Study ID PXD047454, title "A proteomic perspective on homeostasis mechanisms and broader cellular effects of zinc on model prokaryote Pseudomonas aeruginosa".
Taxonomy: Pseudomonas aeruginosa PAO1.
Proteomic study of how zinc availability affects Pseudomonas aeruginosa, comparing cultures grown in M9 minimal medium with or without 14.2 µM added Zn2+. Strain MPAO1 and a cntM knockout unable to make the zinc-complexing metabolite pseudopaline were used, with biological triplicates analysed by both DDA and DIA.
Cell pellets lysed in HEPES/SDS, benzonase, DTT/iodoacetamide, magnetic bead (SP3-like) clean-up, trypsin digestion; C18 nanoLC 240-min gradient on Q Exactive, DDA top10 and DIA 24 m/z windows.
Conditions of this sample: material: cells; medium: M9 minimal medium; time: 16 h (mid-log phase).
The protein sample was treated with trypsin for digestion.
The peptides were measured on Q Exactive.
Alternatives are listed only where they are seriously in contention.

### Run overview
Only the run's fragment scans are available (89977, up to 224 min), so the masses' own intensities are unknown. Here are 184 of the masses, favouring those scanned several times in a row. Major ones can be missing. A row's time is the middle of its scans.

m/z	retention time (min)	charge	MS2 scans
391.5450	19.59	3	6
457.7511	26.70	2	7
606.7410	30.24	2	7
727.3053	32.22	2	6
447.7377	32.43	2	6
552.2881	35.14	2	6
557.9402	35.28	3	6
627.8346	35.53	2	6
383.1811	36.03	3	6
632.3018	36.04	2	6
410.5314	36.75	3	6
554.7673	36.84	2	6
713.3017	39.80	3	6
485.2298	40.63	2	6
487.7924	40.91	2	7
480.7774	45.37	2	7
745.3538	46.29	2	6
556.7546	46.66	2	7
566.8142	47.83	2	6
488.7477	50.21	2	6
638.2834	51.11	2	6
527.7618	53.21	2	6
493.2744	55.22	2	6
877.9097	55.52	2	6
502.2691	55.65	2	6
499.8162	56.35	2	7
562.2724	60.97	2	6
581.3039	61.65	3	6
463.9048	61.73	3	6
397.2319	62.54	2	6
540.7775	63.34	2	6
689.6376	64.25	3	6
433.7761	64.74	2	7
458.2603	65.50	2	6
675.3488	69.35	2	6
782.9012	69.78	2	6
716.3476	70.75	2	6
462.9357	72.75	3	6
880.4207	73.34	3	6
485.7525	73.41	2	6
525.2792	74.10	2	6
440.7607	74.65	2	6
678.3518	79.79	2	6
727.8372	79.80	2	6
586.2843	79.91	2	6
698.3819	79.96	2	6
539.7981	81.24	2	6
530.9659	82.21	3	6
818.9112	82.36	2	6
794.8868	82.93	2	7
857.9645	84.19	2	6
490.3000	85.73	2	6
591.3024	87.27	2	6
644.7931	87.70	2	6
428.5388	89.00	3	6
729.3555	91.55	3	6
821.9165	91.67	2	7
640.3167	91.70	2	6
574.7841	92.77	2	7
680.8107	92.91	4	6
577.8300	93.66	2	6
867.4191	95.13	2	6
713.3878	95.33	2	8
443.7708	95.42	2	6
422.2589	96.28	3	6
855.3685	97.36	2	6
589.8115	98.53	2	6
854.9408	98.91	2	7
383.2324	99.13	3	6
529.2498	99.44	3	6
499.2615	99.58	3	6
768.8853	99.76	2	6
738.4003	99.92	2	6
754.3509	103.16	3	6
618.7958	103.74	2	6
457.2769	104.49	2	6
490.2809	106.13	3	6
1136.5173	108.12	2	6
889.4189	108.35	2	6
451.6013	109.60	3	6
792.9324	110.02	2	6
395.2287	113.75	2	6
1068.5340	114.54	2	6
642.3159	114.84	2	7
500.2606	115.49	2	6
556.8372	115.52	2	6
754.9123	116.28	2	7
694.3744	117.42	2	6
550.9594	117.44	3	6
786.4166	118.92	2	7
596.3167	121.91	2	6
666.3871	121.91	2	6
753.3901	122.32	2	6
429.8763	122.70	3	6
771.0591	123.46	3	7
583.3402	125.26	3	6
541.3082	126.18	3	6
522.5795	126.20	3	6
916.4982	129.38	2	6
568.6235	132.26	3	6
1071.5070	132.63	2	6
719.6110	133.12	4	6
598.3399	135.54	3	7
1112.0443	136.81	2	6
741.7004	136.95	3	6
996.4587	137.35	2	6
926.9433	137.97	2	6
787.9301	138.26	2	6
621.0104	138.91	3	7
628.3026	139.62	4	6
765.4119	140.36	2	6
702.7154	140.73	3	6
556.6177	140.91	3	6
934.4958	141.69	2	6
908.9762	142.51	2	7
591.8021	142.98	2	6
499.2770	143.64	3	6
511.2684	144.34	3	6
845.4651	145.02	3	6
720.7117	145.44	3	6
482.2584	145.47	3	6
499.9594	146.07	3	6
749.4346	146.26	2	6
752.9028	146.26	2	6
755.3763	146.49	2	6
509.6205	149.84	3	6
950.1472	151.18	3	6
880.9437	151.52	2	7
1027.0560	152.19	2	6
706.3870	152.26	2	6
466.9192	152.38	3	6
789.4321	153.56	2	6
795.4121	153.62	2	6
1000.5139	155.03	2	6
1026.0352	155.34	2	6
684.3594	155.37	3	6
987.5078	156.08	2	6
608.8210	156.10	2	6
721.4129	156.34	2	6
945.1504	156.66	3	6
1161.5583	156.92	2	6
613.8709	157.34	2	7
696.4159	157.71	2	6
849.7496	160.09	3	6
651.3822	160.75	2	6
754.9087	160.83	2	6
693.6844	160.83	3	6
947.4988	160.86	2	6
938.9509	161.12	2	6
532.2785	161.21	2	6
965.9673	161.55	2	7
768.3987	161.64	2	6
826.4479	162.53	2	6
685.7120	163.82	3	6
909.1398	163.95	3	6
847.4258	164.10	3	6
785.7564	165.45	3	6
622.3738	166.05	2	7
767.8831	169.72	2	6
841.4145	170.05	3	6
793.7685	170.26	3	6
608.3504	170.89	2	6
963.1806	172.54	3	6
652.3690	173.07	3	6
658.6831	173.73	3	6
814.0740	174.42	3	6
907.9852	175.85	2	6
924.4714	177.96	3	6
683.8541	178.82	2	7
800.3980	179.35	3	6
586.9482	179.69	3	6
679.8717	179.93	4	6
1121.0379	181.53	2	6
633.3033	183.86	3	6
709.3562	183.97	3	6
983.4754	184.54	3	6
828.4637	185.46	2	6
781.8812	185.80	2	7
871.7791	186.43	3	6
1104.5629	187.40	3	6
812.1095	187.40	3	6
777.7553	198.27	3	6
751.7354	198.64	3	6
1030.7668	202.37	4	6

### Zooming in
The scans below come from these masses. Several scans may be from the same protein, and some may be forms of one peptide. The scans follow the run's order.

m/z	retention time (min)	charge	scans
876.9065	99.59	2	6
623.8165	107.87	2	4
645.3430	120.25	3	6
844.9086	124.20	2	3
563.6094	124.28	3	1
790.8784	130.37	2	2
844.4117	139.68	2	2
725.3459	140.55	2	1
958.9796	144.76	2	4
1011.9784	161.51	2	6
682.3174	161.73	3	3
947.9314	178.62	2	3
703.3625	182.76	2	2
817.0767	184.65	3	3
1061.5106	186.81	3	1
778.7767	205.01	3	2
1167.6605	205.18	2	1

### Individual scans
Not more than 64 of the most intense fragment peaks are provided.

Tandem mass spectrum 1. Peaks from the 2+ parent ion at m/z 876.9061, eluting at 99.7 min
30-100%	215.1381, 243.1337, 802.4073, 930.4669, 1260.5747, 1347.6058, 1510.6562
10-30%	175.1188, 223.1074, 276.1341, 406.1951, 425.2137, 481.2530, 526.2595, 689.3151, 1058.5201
Putative IDs:
1. IEYSSDQGALYTSYR (prob. 0.99)
From: endopeptidase La (PA4576, Q9HVK8)
Peak identities: 175.1188: y1, 215.1381: a2, 243.1337: b2, 406.1951: b3, 425.2137: y3, 526.2595: y4, 689.3151: y5, 802.4073: y6, 930.4669: y8, 1058.5201: y9, 1260.5747: y11, 1347.6058: y12, 1510.6562: y13

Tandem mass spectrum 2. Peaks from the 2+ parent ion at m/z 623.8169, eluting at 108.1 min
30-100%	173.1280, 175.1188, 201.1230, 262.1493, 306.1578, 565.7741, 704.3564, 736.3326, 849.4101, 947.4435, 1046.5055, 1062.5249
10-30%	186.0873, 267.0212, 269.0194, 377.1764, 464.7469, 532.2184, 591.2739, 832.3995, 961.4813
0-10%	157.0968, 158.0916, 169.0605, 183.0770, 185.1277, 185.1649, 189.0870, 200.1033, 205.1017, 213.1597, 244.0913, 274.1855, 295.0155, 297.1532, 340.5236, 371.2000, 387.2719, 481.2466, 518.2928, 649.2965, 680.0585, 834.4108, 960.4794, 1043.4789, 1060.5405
Putative IDs:
1. TVVDQLVDDSR (prob. 0.99)
From: endopeptidase La (PA4576, Q9HVK8)
Peak identities: 158.0916: y1-NH3, 173.1280: a2, 175.1188: y1, 185.1649: internal LV-CO, 201.1230: b2, 213.1597: internal LV, 244.0913: internal DQ, 262.1493: y2, 377.1764: y3, 591.2739: y5, 704.3564: y6, 947.4435: y8, 1046.5055: y9

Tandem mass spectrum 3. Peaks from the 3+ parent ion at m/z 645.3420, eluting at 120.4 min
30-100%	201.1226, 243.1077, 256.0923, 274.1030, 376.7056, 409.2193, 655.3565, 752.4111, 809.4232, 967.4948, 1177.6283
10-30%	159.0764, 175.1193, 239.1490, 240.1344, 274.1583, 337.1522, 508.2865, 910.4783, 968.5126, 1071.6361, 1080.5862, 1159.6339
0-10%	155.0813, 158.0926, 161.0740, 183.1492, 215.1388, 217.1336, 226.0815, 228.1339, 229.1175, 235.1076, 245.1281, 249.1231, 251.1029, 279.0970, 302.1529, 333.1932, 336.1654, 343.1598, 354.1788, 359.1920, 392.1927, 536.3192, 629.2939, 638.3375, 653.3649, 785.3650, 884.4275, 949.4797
Putative IDs:
1. ASDINQKPIGTGPFVFSR (prob. 0.99)
From: Di/tripeptide-binding protein 1 (dppA1, A0A0H2ZGV2)
Peak identities: 155.0813: internal GP, 158.0926: y1-NH3, 159.0764: b2, 175.1193: y1, 201.1226: internal DI-CO, 228.1339: internal IN, 229.1175: internal DI, 235.1076: internal FS, 243.1077: internal NQ, 245.1281: y2-NH3, 256.0923: b3-H2O, 274.1030: b3, 343.1598: internal DIN, 376.7056: y6++, 392.1927: y3-NH3, 409.2193: y3, 508.2865: y4, 629.2939: b6, 638.3375: y5-NH3, 653.3649: y12++, 655.3565: y5, 752.4111: y6, 809.4232: y7, 910.4783: y8, 949.4797: y9-H2O, 967.4948: y9, 1080.5862: y10, 1159.6339: y11-H2O, 1177.6283: y11

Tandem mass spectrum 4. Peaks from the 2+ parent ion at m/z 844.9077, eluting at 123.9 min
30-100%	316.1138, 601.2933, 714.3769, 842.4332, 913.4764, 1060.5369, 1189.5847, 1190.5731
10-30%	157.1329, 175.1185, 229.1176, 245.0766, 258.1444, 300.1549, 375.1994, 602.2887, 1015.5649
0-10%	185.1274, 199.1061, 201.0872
Putative IDs:
1. ALDEAEFAQLPEAER (prob. 0.99)
From: endopeptidase La (PA4576, Q9HVK8)
Peak identities: 157.1329: a2, 175.1185: y1, 185.1274: b2, 201.0872: internal EA, 229.1176: internal LD, 245.0766: internal DE, 300.1549: b3, 316.1138: internal DEA, 375.1994: y3, 601.2933: y5, 714.3769: y6, 842.4332: y7, 913.4764: y8, 1060.5369: y9, 1189.5847: y10

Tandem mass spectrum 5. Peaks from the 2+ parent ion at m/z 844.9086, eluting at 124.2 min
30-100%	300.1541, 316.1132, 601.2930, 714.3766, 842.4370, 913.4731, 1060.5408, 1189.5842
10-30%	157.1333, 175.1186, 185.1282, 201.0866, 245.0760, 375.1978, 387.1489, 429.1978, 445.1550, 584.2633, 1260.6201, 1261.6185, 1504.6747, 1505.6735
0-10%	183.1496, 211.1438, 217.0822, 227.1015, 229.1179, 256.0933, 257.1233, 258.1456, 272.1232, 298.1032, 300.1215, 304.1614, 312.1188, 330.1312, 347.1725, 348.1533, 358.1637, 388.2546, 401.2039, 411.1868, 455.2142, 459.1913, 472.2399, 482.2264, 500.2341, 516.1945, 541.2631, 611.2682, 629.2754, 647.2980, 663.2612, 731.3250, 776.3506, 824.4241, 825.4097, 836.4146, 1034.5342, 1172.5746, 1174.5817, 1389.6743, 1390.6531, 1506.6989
Same precursor as scan 4 and at about the same time. The peaks in common include scan 4's y1, y3, y5, y6, y7, y8, y9 and y10.
Putative IDs:
1. ALDEAEFAQLPEAER (prob. 0.99)
From: endopeptidase La (PA4576, Q9HVK8)
Peak identities: 157.1333: a2, 175.1186: y1, 183.1496: internal LP-CO, 185.1282: b2, 201.0866: internal EA, 211.1438: internal LP, 217.0822: internal DE-CO, 227.1015: internal PE, 229.1179: internal LD, 245.0760: internal DE, 298.1032: internal DEA-H2O, 300.1541: b3, 304.1614: y2, 312.1188: internal EAE-H2O, 316.1132: internal DEA, 330.1312: internal EAE, 347.1725: internal FAQ, 348.1533: internal AEF, 375.1978: y3, 401.2039: a4, 411.1868: b4-H2O, 429.1978: b4, 445.1550: internal DEAE, 472.2399: a5, 482.2264: b5-H2O, 500.2341: b5, 584.2633: y5-NH3, 601.2930: y5, 611.2682: b6-H2O, 629.2754: b6, 714.3766: y6, 776.3506: b7, 824.4241: y7-H2O, 825.4097: y7-NH3, 842.4370: y7, 913.4731: y8, 1060.5408: y9, 1189.5842: y10, 1260.6201: y11, 1261.6185: y11 iso1, 1389.6743: y12

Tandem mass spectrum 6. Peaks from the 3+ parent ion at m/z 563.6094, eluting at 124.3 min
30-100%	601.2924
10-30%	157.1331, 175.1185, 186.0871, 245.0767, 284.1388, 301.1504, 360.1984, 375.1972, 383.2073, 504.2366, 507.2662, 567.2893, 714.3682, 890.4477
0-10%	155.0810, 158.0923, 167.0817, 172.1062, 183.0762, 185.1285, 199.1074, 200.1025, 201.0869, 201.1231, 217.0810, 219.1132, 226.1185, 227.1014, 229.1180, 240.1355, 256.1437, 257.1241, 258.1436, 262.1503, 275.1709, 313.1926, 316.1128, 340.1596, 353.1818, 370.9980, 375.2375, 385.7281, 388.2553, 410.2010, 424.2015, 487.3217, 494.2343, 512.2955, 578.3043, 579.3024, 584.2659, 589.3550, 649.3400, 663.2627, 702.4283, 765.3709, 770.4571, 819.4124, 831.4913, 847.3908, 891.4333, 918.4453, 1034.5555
Same neutral mass as scan 5, in a different charge state and at about the same time. The peaks in common include that scan's b2, y1, y3, y5 and y6.
Putative IDs:
1. ALDEAEFAQLPEAER (prob. 0.99)
From: endopeptidase La (PA4576, Q9HVK8)
Peak identities: 157.1331: a2, 158.0923: y1-NH3, 172.1062: internal AQ-CO, 175.1185: y1, 183.0762: internal EA-H2O, 185.1285: b2, 199.1074: internal PE-CO, 200.1025: internal AQ, 201.0869: internal EA, 201.1231: internal LD-CO, 217.0810: internal DE-CO, 219.1132: internal FA, 227.1014: internal PE, 229.1180: internal LD, 245.0767: internal DE, 301.1504: y5++, 316.1128: internal DEA, 375.1972: y3, 504.2366: y4, 584.2659: y5-NH3, 601.2924: y5, 714.3682: y6, 847.3908: b8

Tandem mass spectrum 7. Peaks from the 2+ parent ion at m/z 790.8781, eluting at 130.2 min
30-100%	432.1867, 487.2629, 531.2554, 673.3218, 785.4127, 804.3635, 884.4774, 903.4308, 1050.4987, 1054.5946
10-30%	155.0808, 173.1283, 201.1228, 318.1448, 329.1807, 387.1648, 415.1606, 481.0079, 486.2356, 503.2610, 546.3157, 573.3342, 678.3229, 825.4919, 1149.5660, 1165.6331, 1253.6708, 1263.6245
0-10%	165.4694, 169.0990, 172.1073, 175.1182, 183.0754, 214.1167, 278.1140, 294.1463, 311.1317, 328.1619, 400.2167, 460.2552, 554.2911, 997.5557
Putative IDs:
1. PGYNVFVMGEPGTGR (prob. 0.99)
From: endopeptidase La (PA4576, Q9HVK8)
Peak identities: 155.0808: b2, 175.1182: y1, 214.1167: internal NV, 278.1140: internal YN, 318.1448: b3, 328.1619: y7-H2O++, 415.1606: b4-NH3, 432.1867: b4, 460.2552: internal NVFV, 487.2629: y5, 503.2610: a5, 531.2554: b5, 673.3218: y7, 678.3229: b6, 804.3635: y8, 903.4308: y9, 1050.4987: y10, 1149.5660: y11, 1263.6245: y12

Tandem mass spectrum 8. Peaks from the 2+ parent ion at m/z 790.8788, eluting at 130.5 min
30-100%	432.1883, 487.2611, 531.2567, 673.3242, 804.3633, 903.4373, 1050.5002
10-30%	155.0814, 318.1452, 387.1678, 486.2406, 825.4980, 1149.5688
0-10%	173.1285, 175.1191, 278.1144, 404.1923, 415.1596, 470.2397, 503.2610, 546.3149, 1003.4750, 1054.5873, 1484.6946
The same precursor as scan 7 and at about the same time. Recurring here: scan 7's b5, y1, y5, y7, y8, y9, y10 and y11.
Putative IDs:
1. PGYNVFVMGEPGTGR (prob. 0.99)
From: endopeptidase La (PA4576, Q9HVK8)
Peak identities: 155.0814: b2, 175.1191: y1, 278.1144: internal YN, 318.1452: b3, 404.1923: a4, 415.1596: b4-NH3, 432.1883: b4, 470.2397: y5-NH3, 487.2611: y5, 503.2610: a5, 531.2567: b5, 673.3242: y7, 804.3633: y8, 903.4373: y9, 1050.5002: y10, 1149.5688: y11

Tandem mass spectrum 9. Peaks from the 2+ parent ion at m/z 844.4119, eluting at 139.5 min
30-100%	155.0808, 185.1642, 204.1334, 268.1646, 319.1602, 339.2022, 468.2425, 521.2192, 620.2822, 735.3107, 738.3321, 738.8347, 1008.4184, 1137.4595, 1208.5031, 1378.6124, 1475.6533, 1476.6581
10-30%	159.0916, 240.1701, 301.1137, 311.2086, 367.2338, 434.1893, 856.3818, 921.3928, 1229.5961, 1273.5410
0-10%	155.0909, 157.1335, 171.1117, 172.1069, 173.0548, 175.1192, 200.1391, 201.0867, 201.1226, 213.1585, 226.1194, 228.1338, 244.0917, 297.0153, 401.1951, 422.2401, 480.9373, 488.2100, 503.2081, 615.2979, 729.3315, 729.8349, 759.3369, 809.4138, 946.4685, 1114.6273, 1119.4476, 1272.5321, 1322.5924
Putative IDs:
1. VLPGLAESWDVSDDGK (prob. 0.99)
From: Di/tripeptide-binding protein 1 (dppA1, A0A0H2ZGV2)
Peak identities: 155.0808: internal PG, 159.0916: Imm-W, 171.1117: internal GL, 173.0548: internal DG, 185.1642: a2, 201.0867: internal AE, 204.1334: y2, 213.1585: b2, 268.1646: internal LPG, 319.1602: y3, 339.2022: internal PGLA, 367.2338: b4, 434.1893: y4, 468.2425: internal PGLAE, 488.2100: internal SWDV, 503.2081: y5-H2O, 521.2192: y5, 620.2822: y6, 729.3315: y14-H2O++, 729.8349: y14-H2O++ iso1, 735.3107: y7, 738.3321: y14++, 738.8347: y14++ iso1, 921.3928: y8, 1008.4184: y9, 1119.4476: y10-H2O, 1137.4595: y10, 1208.5031: y11, 1378.6124: y13, 1475.6533: y14, 1476.6581: y14 iso1

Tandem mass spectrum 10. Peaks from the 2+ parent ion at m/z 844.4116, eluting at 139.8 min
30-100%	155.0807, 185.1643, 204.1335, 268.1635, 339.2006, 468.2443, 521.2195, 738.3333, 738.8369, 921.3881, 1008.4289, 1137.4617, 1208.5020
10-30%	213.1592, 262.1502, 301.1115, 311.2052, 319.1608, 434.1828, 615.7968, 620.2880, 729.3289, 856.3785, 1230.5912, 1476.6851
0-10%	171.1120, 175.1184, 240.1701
Same precursor as scan 9 and at about the same time. Shared peaks include that scan's y4, y5, y6, y8, y9, y10, y11 and y14++.
Putative IDs:
1. VLPGLAESWDVSDDGK (prob. 0.99)
From: Di/tripeptide-binding protein 1 (dppA1, A0A0H2ZGV2)
Peak identities: 155.0807: internal PG, 171.1120: internal GL, 185.1643: a2, 204.1335: y2, 213.1592: b2, 268.1635: internal LPG, 319.1608: y3, 339.2006: internal PGLA, 434.1828: y4, 468.2443: internal PGLAE, 521.2195: y5, 620.2880: y6, 729.3289: y14-H2O++, 738.3333: y14++, 738.8369: y14++ iso1, 921.3881: y8, 1008.4289: y9, 1137.4617: y10, 1208.5020: y11

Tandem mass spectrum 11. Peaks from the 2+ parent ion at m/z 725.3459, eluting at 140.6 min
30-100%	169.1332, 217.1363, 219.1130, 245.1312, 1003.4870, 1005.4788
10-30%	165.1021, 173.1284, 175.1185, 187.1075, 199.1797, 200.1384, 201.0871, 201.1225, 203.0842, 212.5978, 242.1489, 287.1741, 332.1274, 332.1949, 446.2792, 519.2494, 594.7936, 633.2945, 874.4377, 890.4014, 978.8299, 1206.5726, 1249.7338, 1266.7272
Putative IDs:
1. LMAEMLQNDWAK (prob. 0.90)
From: Di/tripeptide-binding protein 1 (dppA1, A0A0H2ZGV2)
Peak identities: 200.1384: y2-H2O, 201.1225: y2-NH3, 217.1363: a2, 245.1312: b2, 332.1274: internal MAE, 519.2494: y4, 633.2945: y5, 874.4377: y7, 1005.4788: y8

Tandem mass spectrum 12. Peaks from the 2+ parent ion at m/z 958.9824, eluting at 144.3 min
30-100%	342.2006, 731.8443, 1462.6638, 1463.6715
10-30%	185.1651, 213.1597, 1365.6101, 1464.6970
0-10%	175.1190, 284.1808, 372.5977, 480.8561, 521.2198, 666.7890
Putative IDs:
1. VIELPPGSATEFSADIDR (prob. 0.90)
From: endopeptidase La (PA4576, Q9HVK8)
Peak identities: 175.1190: y1, 185.1651: a2, 213.1597: b2, 342.2006: b3, 731.8443: y14++, 1365.6101: y13, 1462.6638: y14, 1463.6715: y14 iso1

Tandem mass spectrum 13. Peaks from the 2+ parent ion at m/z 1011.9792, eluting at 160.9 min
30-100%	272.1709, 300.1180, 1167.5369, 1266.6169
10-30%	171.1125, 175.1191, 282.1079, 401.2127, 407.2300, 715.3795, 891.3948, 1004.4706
Putative IDs:
1. VATPSDWVYLNNFDEPR (prob. 0.99)
From: endopeptidase La (PA4576, Q9HVK8)
Peak identities: 171.1125: b2, 175.1191: y1, 272.1709: y2, 282.1079: internal PSD-H2O, 300.1180: internal PSD, 401.2127: y3, 891.3948: y7, 1004.4706: y8, 1167.5369: y9, 1266.6169: y10

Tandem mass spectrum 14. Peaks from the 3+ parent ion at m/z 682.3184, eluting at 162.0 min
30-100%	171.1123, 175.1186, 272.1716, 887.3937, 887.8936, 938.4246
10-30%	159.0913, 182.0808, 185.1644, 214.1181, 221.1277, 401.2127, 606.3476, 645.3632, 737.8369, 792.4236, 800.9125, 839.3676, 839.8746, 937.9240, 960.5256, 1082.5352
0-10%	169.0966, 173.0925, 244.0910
Putative IDs:
1. VATPSDWVYLNNFDEPR, carrying a sodium ion in place of a proton (+21.982 Da) at an undetermined site (prob. 0.40)
2. none of these (prob. 0.60)
From: endopeptidase La (PA4576, Q9HVK8), if the peptide is right
Peak identities: 159.0913: Imm-W, 171.1123: b2, 173.0925: internal AT, 175.1186: y1, 272.1716: y2, 401.2127: y3, 737.8369: y11++, 887.3937: y14++, 887.8936: y14++ iso1, 937.9240: y15++

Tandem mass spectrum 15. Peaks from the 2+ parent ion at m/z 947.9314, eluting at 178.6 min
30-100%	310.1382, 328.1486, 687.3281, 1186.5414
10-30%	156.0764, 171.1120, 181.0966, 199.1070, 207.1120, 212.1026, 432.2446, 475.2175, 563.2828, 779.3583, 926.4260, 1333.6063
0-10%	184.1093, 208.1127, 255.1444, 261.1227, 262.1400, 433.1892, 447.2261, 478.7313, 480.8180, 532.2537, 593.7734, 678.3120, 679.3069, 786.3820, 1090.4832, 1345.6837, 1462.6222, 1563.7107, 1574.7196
Putative IDs:
1. AYPTEFPYFTDMGLDK (prob. 0.99)
From: Di/tripeptide-binding protein 1 (dppA1, A0A0H2ZGV2) (or a close relative)
Peak identities: 171.1120: internal GL, 181.0966: internal PT-H2O, 199.1070: internal PT, 207.1120: a2, 261.1227: internal YP, 262.1400: y2, 310.1382: internal PTE-H2O, 328.1486: internal PTE, 432.2446: y4, 475.2175: internal PTEF, 563.2828: y5, 593.7734: y10++, 678.3120: y6, 779.3583: y7, 926.4260: y8, 1186.5414: y10, 1333.6063: y11, 1563.7107: y13

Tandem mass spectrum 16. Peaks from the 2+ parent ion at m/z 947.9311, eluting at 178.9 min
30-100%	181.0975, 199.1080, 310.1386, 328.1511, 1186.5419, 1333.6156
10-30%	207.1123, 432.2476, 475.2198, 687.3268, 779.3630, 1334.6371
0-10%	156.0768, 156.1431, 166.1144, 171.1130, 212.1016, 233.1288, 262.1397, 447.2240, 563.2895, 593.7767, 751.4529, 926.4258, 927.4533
Same precursor as scan 15 and at about the same time. The peaks in common include that scan's y2, y4, y5, y7, y8, y10, y10++ and y11.
Putative IDs:
1. AYPTEFPYFTDMGLDK (prob. 0.90)
From: Di/tripeptide-binding protein 1 (dppA1, A0A0H2ZGV2) (or a close relative)
Peak identities: 171.1130: internal GL, 181.0975: internal PT-H2O, 199.1080: internal PT, 207.1123: a2, 262.1397: y2, 310.1386: internal PTE-H2O, 328.1511: internal PTE, 432.2476: y4, 475.2198: internal PTEF, 563.2895: y5, 593.7767: y10++, 779.3630: y7, 926.4258: y8, 1186.5419: y10, 1333.6156: y11

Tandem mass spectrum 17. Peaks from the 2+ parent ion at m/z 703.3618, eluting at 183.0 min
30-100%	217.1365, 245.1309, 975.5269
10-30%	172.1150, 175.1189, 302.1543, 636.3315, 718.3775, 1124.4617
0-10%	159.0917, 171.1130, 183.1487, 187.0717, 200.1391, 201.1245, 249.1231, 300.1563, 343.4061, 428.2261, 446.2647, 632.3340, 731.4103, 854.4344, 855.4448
Putative IDs:
1. MLGEPFVWDALK (prob. 0.99)
From: endopeptidase La (PA4576, Q9HVK8)
Peak identities: 159.0917: Imm-W, 171.1130: internal LG, 187.0717: internal GE, 217.1365: a2, 245.1309: b2, 300.1563: internal LGE, 302.1543: b3, 446.2647: y4, 632.3340: y5, 731.4103: y6, 975.5269: y8

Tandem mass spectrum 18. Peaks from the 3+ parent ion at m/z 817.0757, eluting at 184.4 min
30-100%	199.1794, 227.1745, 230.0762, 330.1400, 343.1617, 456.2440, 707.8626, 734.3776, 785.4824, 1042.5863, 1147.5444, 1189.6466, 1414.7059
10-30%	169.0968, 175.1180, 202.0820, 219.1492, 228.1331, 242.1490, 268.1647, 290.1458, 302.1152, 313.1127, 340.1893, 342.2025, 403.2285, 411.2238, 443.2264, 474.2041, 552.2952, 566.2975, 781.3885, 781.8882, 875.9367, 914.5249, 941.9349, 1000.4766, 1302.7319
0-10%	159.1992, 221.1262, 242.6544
Putative IDs:
1. LIDNLMSTFPAVFEHPAYQQK (prob. 0.99)
From: endopeptidase La (PA4576, Q9HVK8)
Peak identities: 169.0968: internal PA, 199.1794: a2, 202.0820: internal DN-CO, 227.1745: b2, 228.1331: internal NL, 230.0762: internal DN, 268.1647: internal PAV, 342.2025: b3, 343.1617: internal IDN, 403.2285: y3, 456.2440: b4, 552.2952: b5-NH3, 566.2975: y4, 707.8626: y12++, 734.3776: y6, 781.3885: y13++, 781.8882: y13++ iso1, 1000.4766: y8, 1147.5444: y9, 1414.7059: y12

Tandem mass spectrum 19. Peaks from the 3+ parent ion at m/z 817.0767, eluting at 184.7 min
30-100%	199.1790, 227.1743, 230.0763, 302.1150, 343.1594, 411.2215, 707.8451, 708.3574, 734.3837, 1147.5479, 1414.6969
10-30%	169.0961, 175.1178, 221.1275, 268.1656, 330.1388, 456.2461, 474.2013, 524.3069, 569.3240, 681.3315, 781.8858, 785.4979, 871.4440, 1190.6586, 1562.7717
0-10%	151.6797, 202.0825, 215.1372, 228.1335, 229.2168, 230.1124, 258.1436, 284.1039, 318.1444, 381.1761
The same precursor as scan 18 and at about the same time. Recurring here: scan 18's b2, b4, y6, y9 and y12.
Putative IDs:
1. LIDNLMSTFPAVFEHPAYQQK (prob. 0.90)
From: endopeptidase La (PA4576, Q9HVK8)
Peak identities: 169.0961: internal PA, 199.1790: a2, 202.0825: internal DN-CO, 227.1743: b2, 228.1335: internal NL, 230.0763: internal DN, 258.1436: y2-NH3, 268.1656: internal PAV, 343.1594: internal IDN, 456.2461: b4, 474.2013: internal DNLM, 569.3240: b5, 681.3315: internal PAVFEH, 734.3837: y6, 871.4440: y7, 1147.5479: y9, 1414.6969: y12

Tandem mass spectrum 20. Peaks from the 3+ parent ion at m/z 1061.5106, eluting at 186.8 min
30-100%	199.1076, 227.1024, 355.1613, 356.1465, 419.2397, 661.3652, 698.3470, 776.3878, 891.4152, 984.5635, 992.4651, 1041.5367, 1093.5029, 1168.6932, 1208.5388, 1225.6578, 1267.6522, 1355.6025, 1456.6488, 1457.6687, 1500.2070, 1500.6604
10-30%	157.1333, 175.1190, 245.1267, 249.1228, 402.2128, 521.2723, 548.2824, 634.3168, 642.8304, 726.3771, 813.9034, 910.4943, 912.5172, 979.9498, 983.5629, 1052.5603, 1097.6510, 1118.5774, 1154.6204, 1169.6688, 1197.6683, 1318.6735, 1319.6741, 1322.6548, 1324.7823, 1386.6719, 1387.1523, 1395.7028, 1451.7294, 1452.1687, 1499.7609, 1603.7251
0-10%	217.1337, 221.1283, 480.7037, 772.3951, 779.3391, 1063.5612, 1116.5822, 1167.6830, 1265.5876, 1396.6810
Putative IDs:
1. LAPEELTRPFAPEQFTFDTTDDLEPFR (prob. 0.99)
From: endopeptidase La (PA4576, Q9HVK8)
Peak identities: 157.1333: a2, 175.1190: y1, 199.1076: internal PE-CO, 217.1337: internal PF-CO, 221.1283: internal FT-CO, 227.1024: internal PE, 245.1267: internal PF, 249.1228: internal FT, 355.1613: internal PEQ, 356.1465: internal PEE, 402.2128: y3-NH3, 419.2397: y3, 548.2824: y4, 661.3652: y5, 726.3771: b13++, 776.3878: y6, 891.4152: y7, 910.4943: b8, 992.4651: y8, 1093.5029: y9, 1154.6204: b10, 1208.5388: y10, 1225.6578: b11, 1265.5876: y21++, 1355.6025: y11, 1386.6719: y23++, 1451.7294: b13, 1456.6488: y12, 1603.7251: y13

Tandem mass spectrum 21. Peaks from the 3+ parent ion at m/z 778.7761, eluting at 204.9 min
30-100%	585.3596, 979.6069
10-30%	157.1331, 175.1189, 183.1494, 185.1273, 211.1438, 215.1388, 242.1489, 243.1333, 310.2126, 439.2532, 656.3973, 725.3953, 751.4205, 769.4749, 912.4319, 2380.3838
Putative IDs:
1. ELNEETITLALQPLLAPLVEK (prob. 0.90)
From: endopeptidase La (PA4576, Q9HVK8)
Peak identities: 157.1331: internal LA-CO, 183.1494: internal PL-CO, 185.1273: internal LA, 211.1438: internal PL, 215.1388: a2, 242.1489: internal LQ, 243.1333: b2, 310.2126: internal PLV, 439.2532: internal PLVE, 585.3596: y5, 656.3973: y6, 769.4749: y7, 912.4319: b8-H2O, 979.6069: y9

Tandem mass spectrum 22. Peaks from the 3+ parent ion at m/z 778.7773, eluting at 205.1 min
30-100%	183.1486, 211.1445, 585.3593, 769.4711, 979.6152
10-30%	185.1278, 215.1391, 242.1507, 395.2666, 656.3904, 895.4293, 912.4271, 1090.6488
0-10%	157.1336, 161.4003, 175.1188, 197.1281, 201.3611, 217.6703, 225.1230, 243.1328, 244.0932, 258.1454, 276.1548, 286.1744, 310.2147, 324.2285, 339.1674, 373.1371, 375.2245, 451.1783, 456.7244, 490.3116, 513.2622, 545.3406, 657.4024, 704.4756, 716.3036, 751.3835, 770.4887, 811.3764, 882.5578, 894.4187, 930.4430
The same precursor as scan 21 and at about the same time. Shared peaks include that scan's b2, y5, y6, y7 and y9.
Putative IDs:
1. ELNEETITLALQPLLAPLVEK (prob. 0.99)
From: endopeptidase La (PA4576, Q9HVK8)
Peak identities: 157.1336: internal LA-CO, 183.1486: internal PL-CO, 185.1278: internal LA, 211.1445: internal PL, 215.1391: a2, 225.1230: b2-H2O, 242.1507: internal LQ, 243.1328: b2, 244.0932: internal NE, 258.1454: y2-H2O, 276.1548: y2, 286.1744: internal TLA, 324.2285: internal PLL, 339.1674: b3-H2O, 373.1371: internal NEE, 375.2245: y3, 395.2666: internal PLLA, 490.3116: y9++, 545.3406: y10-H2O++, 585.3593: y5, 656.3904: y6, 716.3036: b6, 769.4711: y7, 811.3764: b7-H2O, 882.5578: y8, 912.4271: b8-H2O, 930.4430: b8, 979.6152: y9, 1090.6488: y10-NH3

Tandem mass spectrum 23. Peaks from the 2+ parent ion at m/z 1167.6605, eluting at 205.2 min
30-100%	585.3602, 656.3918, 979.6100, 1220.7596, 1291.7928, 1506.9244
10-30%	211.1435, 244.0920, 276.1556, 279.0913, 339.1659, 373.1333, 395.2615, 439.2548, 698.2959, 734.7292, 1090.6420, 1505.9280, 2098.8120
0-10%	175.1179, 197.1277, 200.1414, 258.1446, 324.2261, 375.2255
The same neutral mass as scan 21, in a different charge state and at about the same time. The peaks in common include that scan's y5, y6 and y9.
Putative IDs:
1. ELNEETITLALQPLLAPLVEK (prob. 0.90)
From: endopeptidase La (PA4576, Q9HVK8)
Peak identities: 211.1435: internal PL, 244.0920: internal NE, 258.1446: y2-H2O, 276.1556: y2, 324.2261: internal PLL, 339.1659: b3-H2O, 373.1333: internal NEE, 375.2255: y3, 395.2615: internal PLLA, 439.2548: internal PLVE, 585.3602: y5, 656.3918: y6, 698.2959: b6-H2O, 979.6100: y9, 1090.6420: y10-NH3, 1220.7596: y11, 1291.7928: y12, 1505.9280: y14, 1506.9244: y14 iso1

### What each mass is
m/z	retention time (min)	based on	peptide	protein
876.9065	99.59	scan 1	IEYSSDQGALYTSYR	endopeptidase La (Q9HVK8)
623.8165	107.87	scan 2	TVVDQLVDDSR	endopeptidase La (Q9HVK8)
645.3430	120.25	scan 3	ASDINQKPIGTGPFVFSR	dppA1
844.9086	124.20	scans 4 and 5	ALDEAEFAQLPEAER	endopeptidase La (Q9HVK8)
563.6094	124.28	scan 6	ALDEAEFAQLPEAER	endopeptidase La (Q9HVK8)
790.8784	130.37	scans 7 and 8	PGYNVFVMGEPGTGR	endopeptidase La (Q9HVK8)
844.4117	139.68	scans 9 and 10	VLPGLAESWDVSDDGK	dppA1
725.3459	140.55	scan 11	LMAEMLQNDWAK	dppA1
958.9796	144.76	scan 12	VIELPPGSATEFSADIDR	endopeptidase La (Q9HVK8)
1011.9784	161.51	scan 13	VATPSDWVYLNNFDEPR	endopeptidase La (Q9HVK8)
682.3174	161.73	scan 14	VATPSDWVYLNNFDEPR with a sodium ion in place of a proton (+21.982 Da) (unlocalised) (only a guess)	endopeptidase La (Q9HVK8), if the peptide is right
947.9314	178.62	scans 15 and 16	AYPTEFPYFTDMGLDK	dppA1 (or a close relative)
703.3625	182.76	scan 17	MLGEPFVWDALK	endopeptidase La (Q9HVK8)
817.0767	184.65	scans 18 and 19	LIDNLMSTFPAVFEHPAYQQK	endopeptidase La (Q9HVK8)
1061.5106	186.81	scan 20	LAPEELTRPFAPEQFTFDTTDDLEPFR	endopeptidase La (Q9HVK8)
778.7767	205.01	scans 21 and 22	ELNEETITLALQPLLAPLVEK	endopeptidase La (Q9HVK8)
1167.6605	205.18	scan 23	ELNEETITLALQPLLAPLVEK	endopeptidase La (Q9HVK8)

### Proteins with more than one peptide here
- Scans 1, 2, 4, 5, 6, 7, 8, 12, 13, 17, 18, 19, 20, 21, 22 and 23: 10 peptides of endopeptidase La (PA4576, Q9HVK8). These scans cover residues 11-37, 58-72, 87-103, 107-145, 192-206, 240-260, 281-291, 335-349 and 371-382 of its 817 residues. Scan 14 may belong here too.
- Scans 3, 9, 10, 11, 15 and 16: 4 peptides of Di/tripeptide-binding protein 1 (dppA1, A0A0H2ZGV2). These scans cover residues 75-90, 136-151, 201-218 and 393-404 of its 537 residues. 1 of the peptides could also come from a close relative.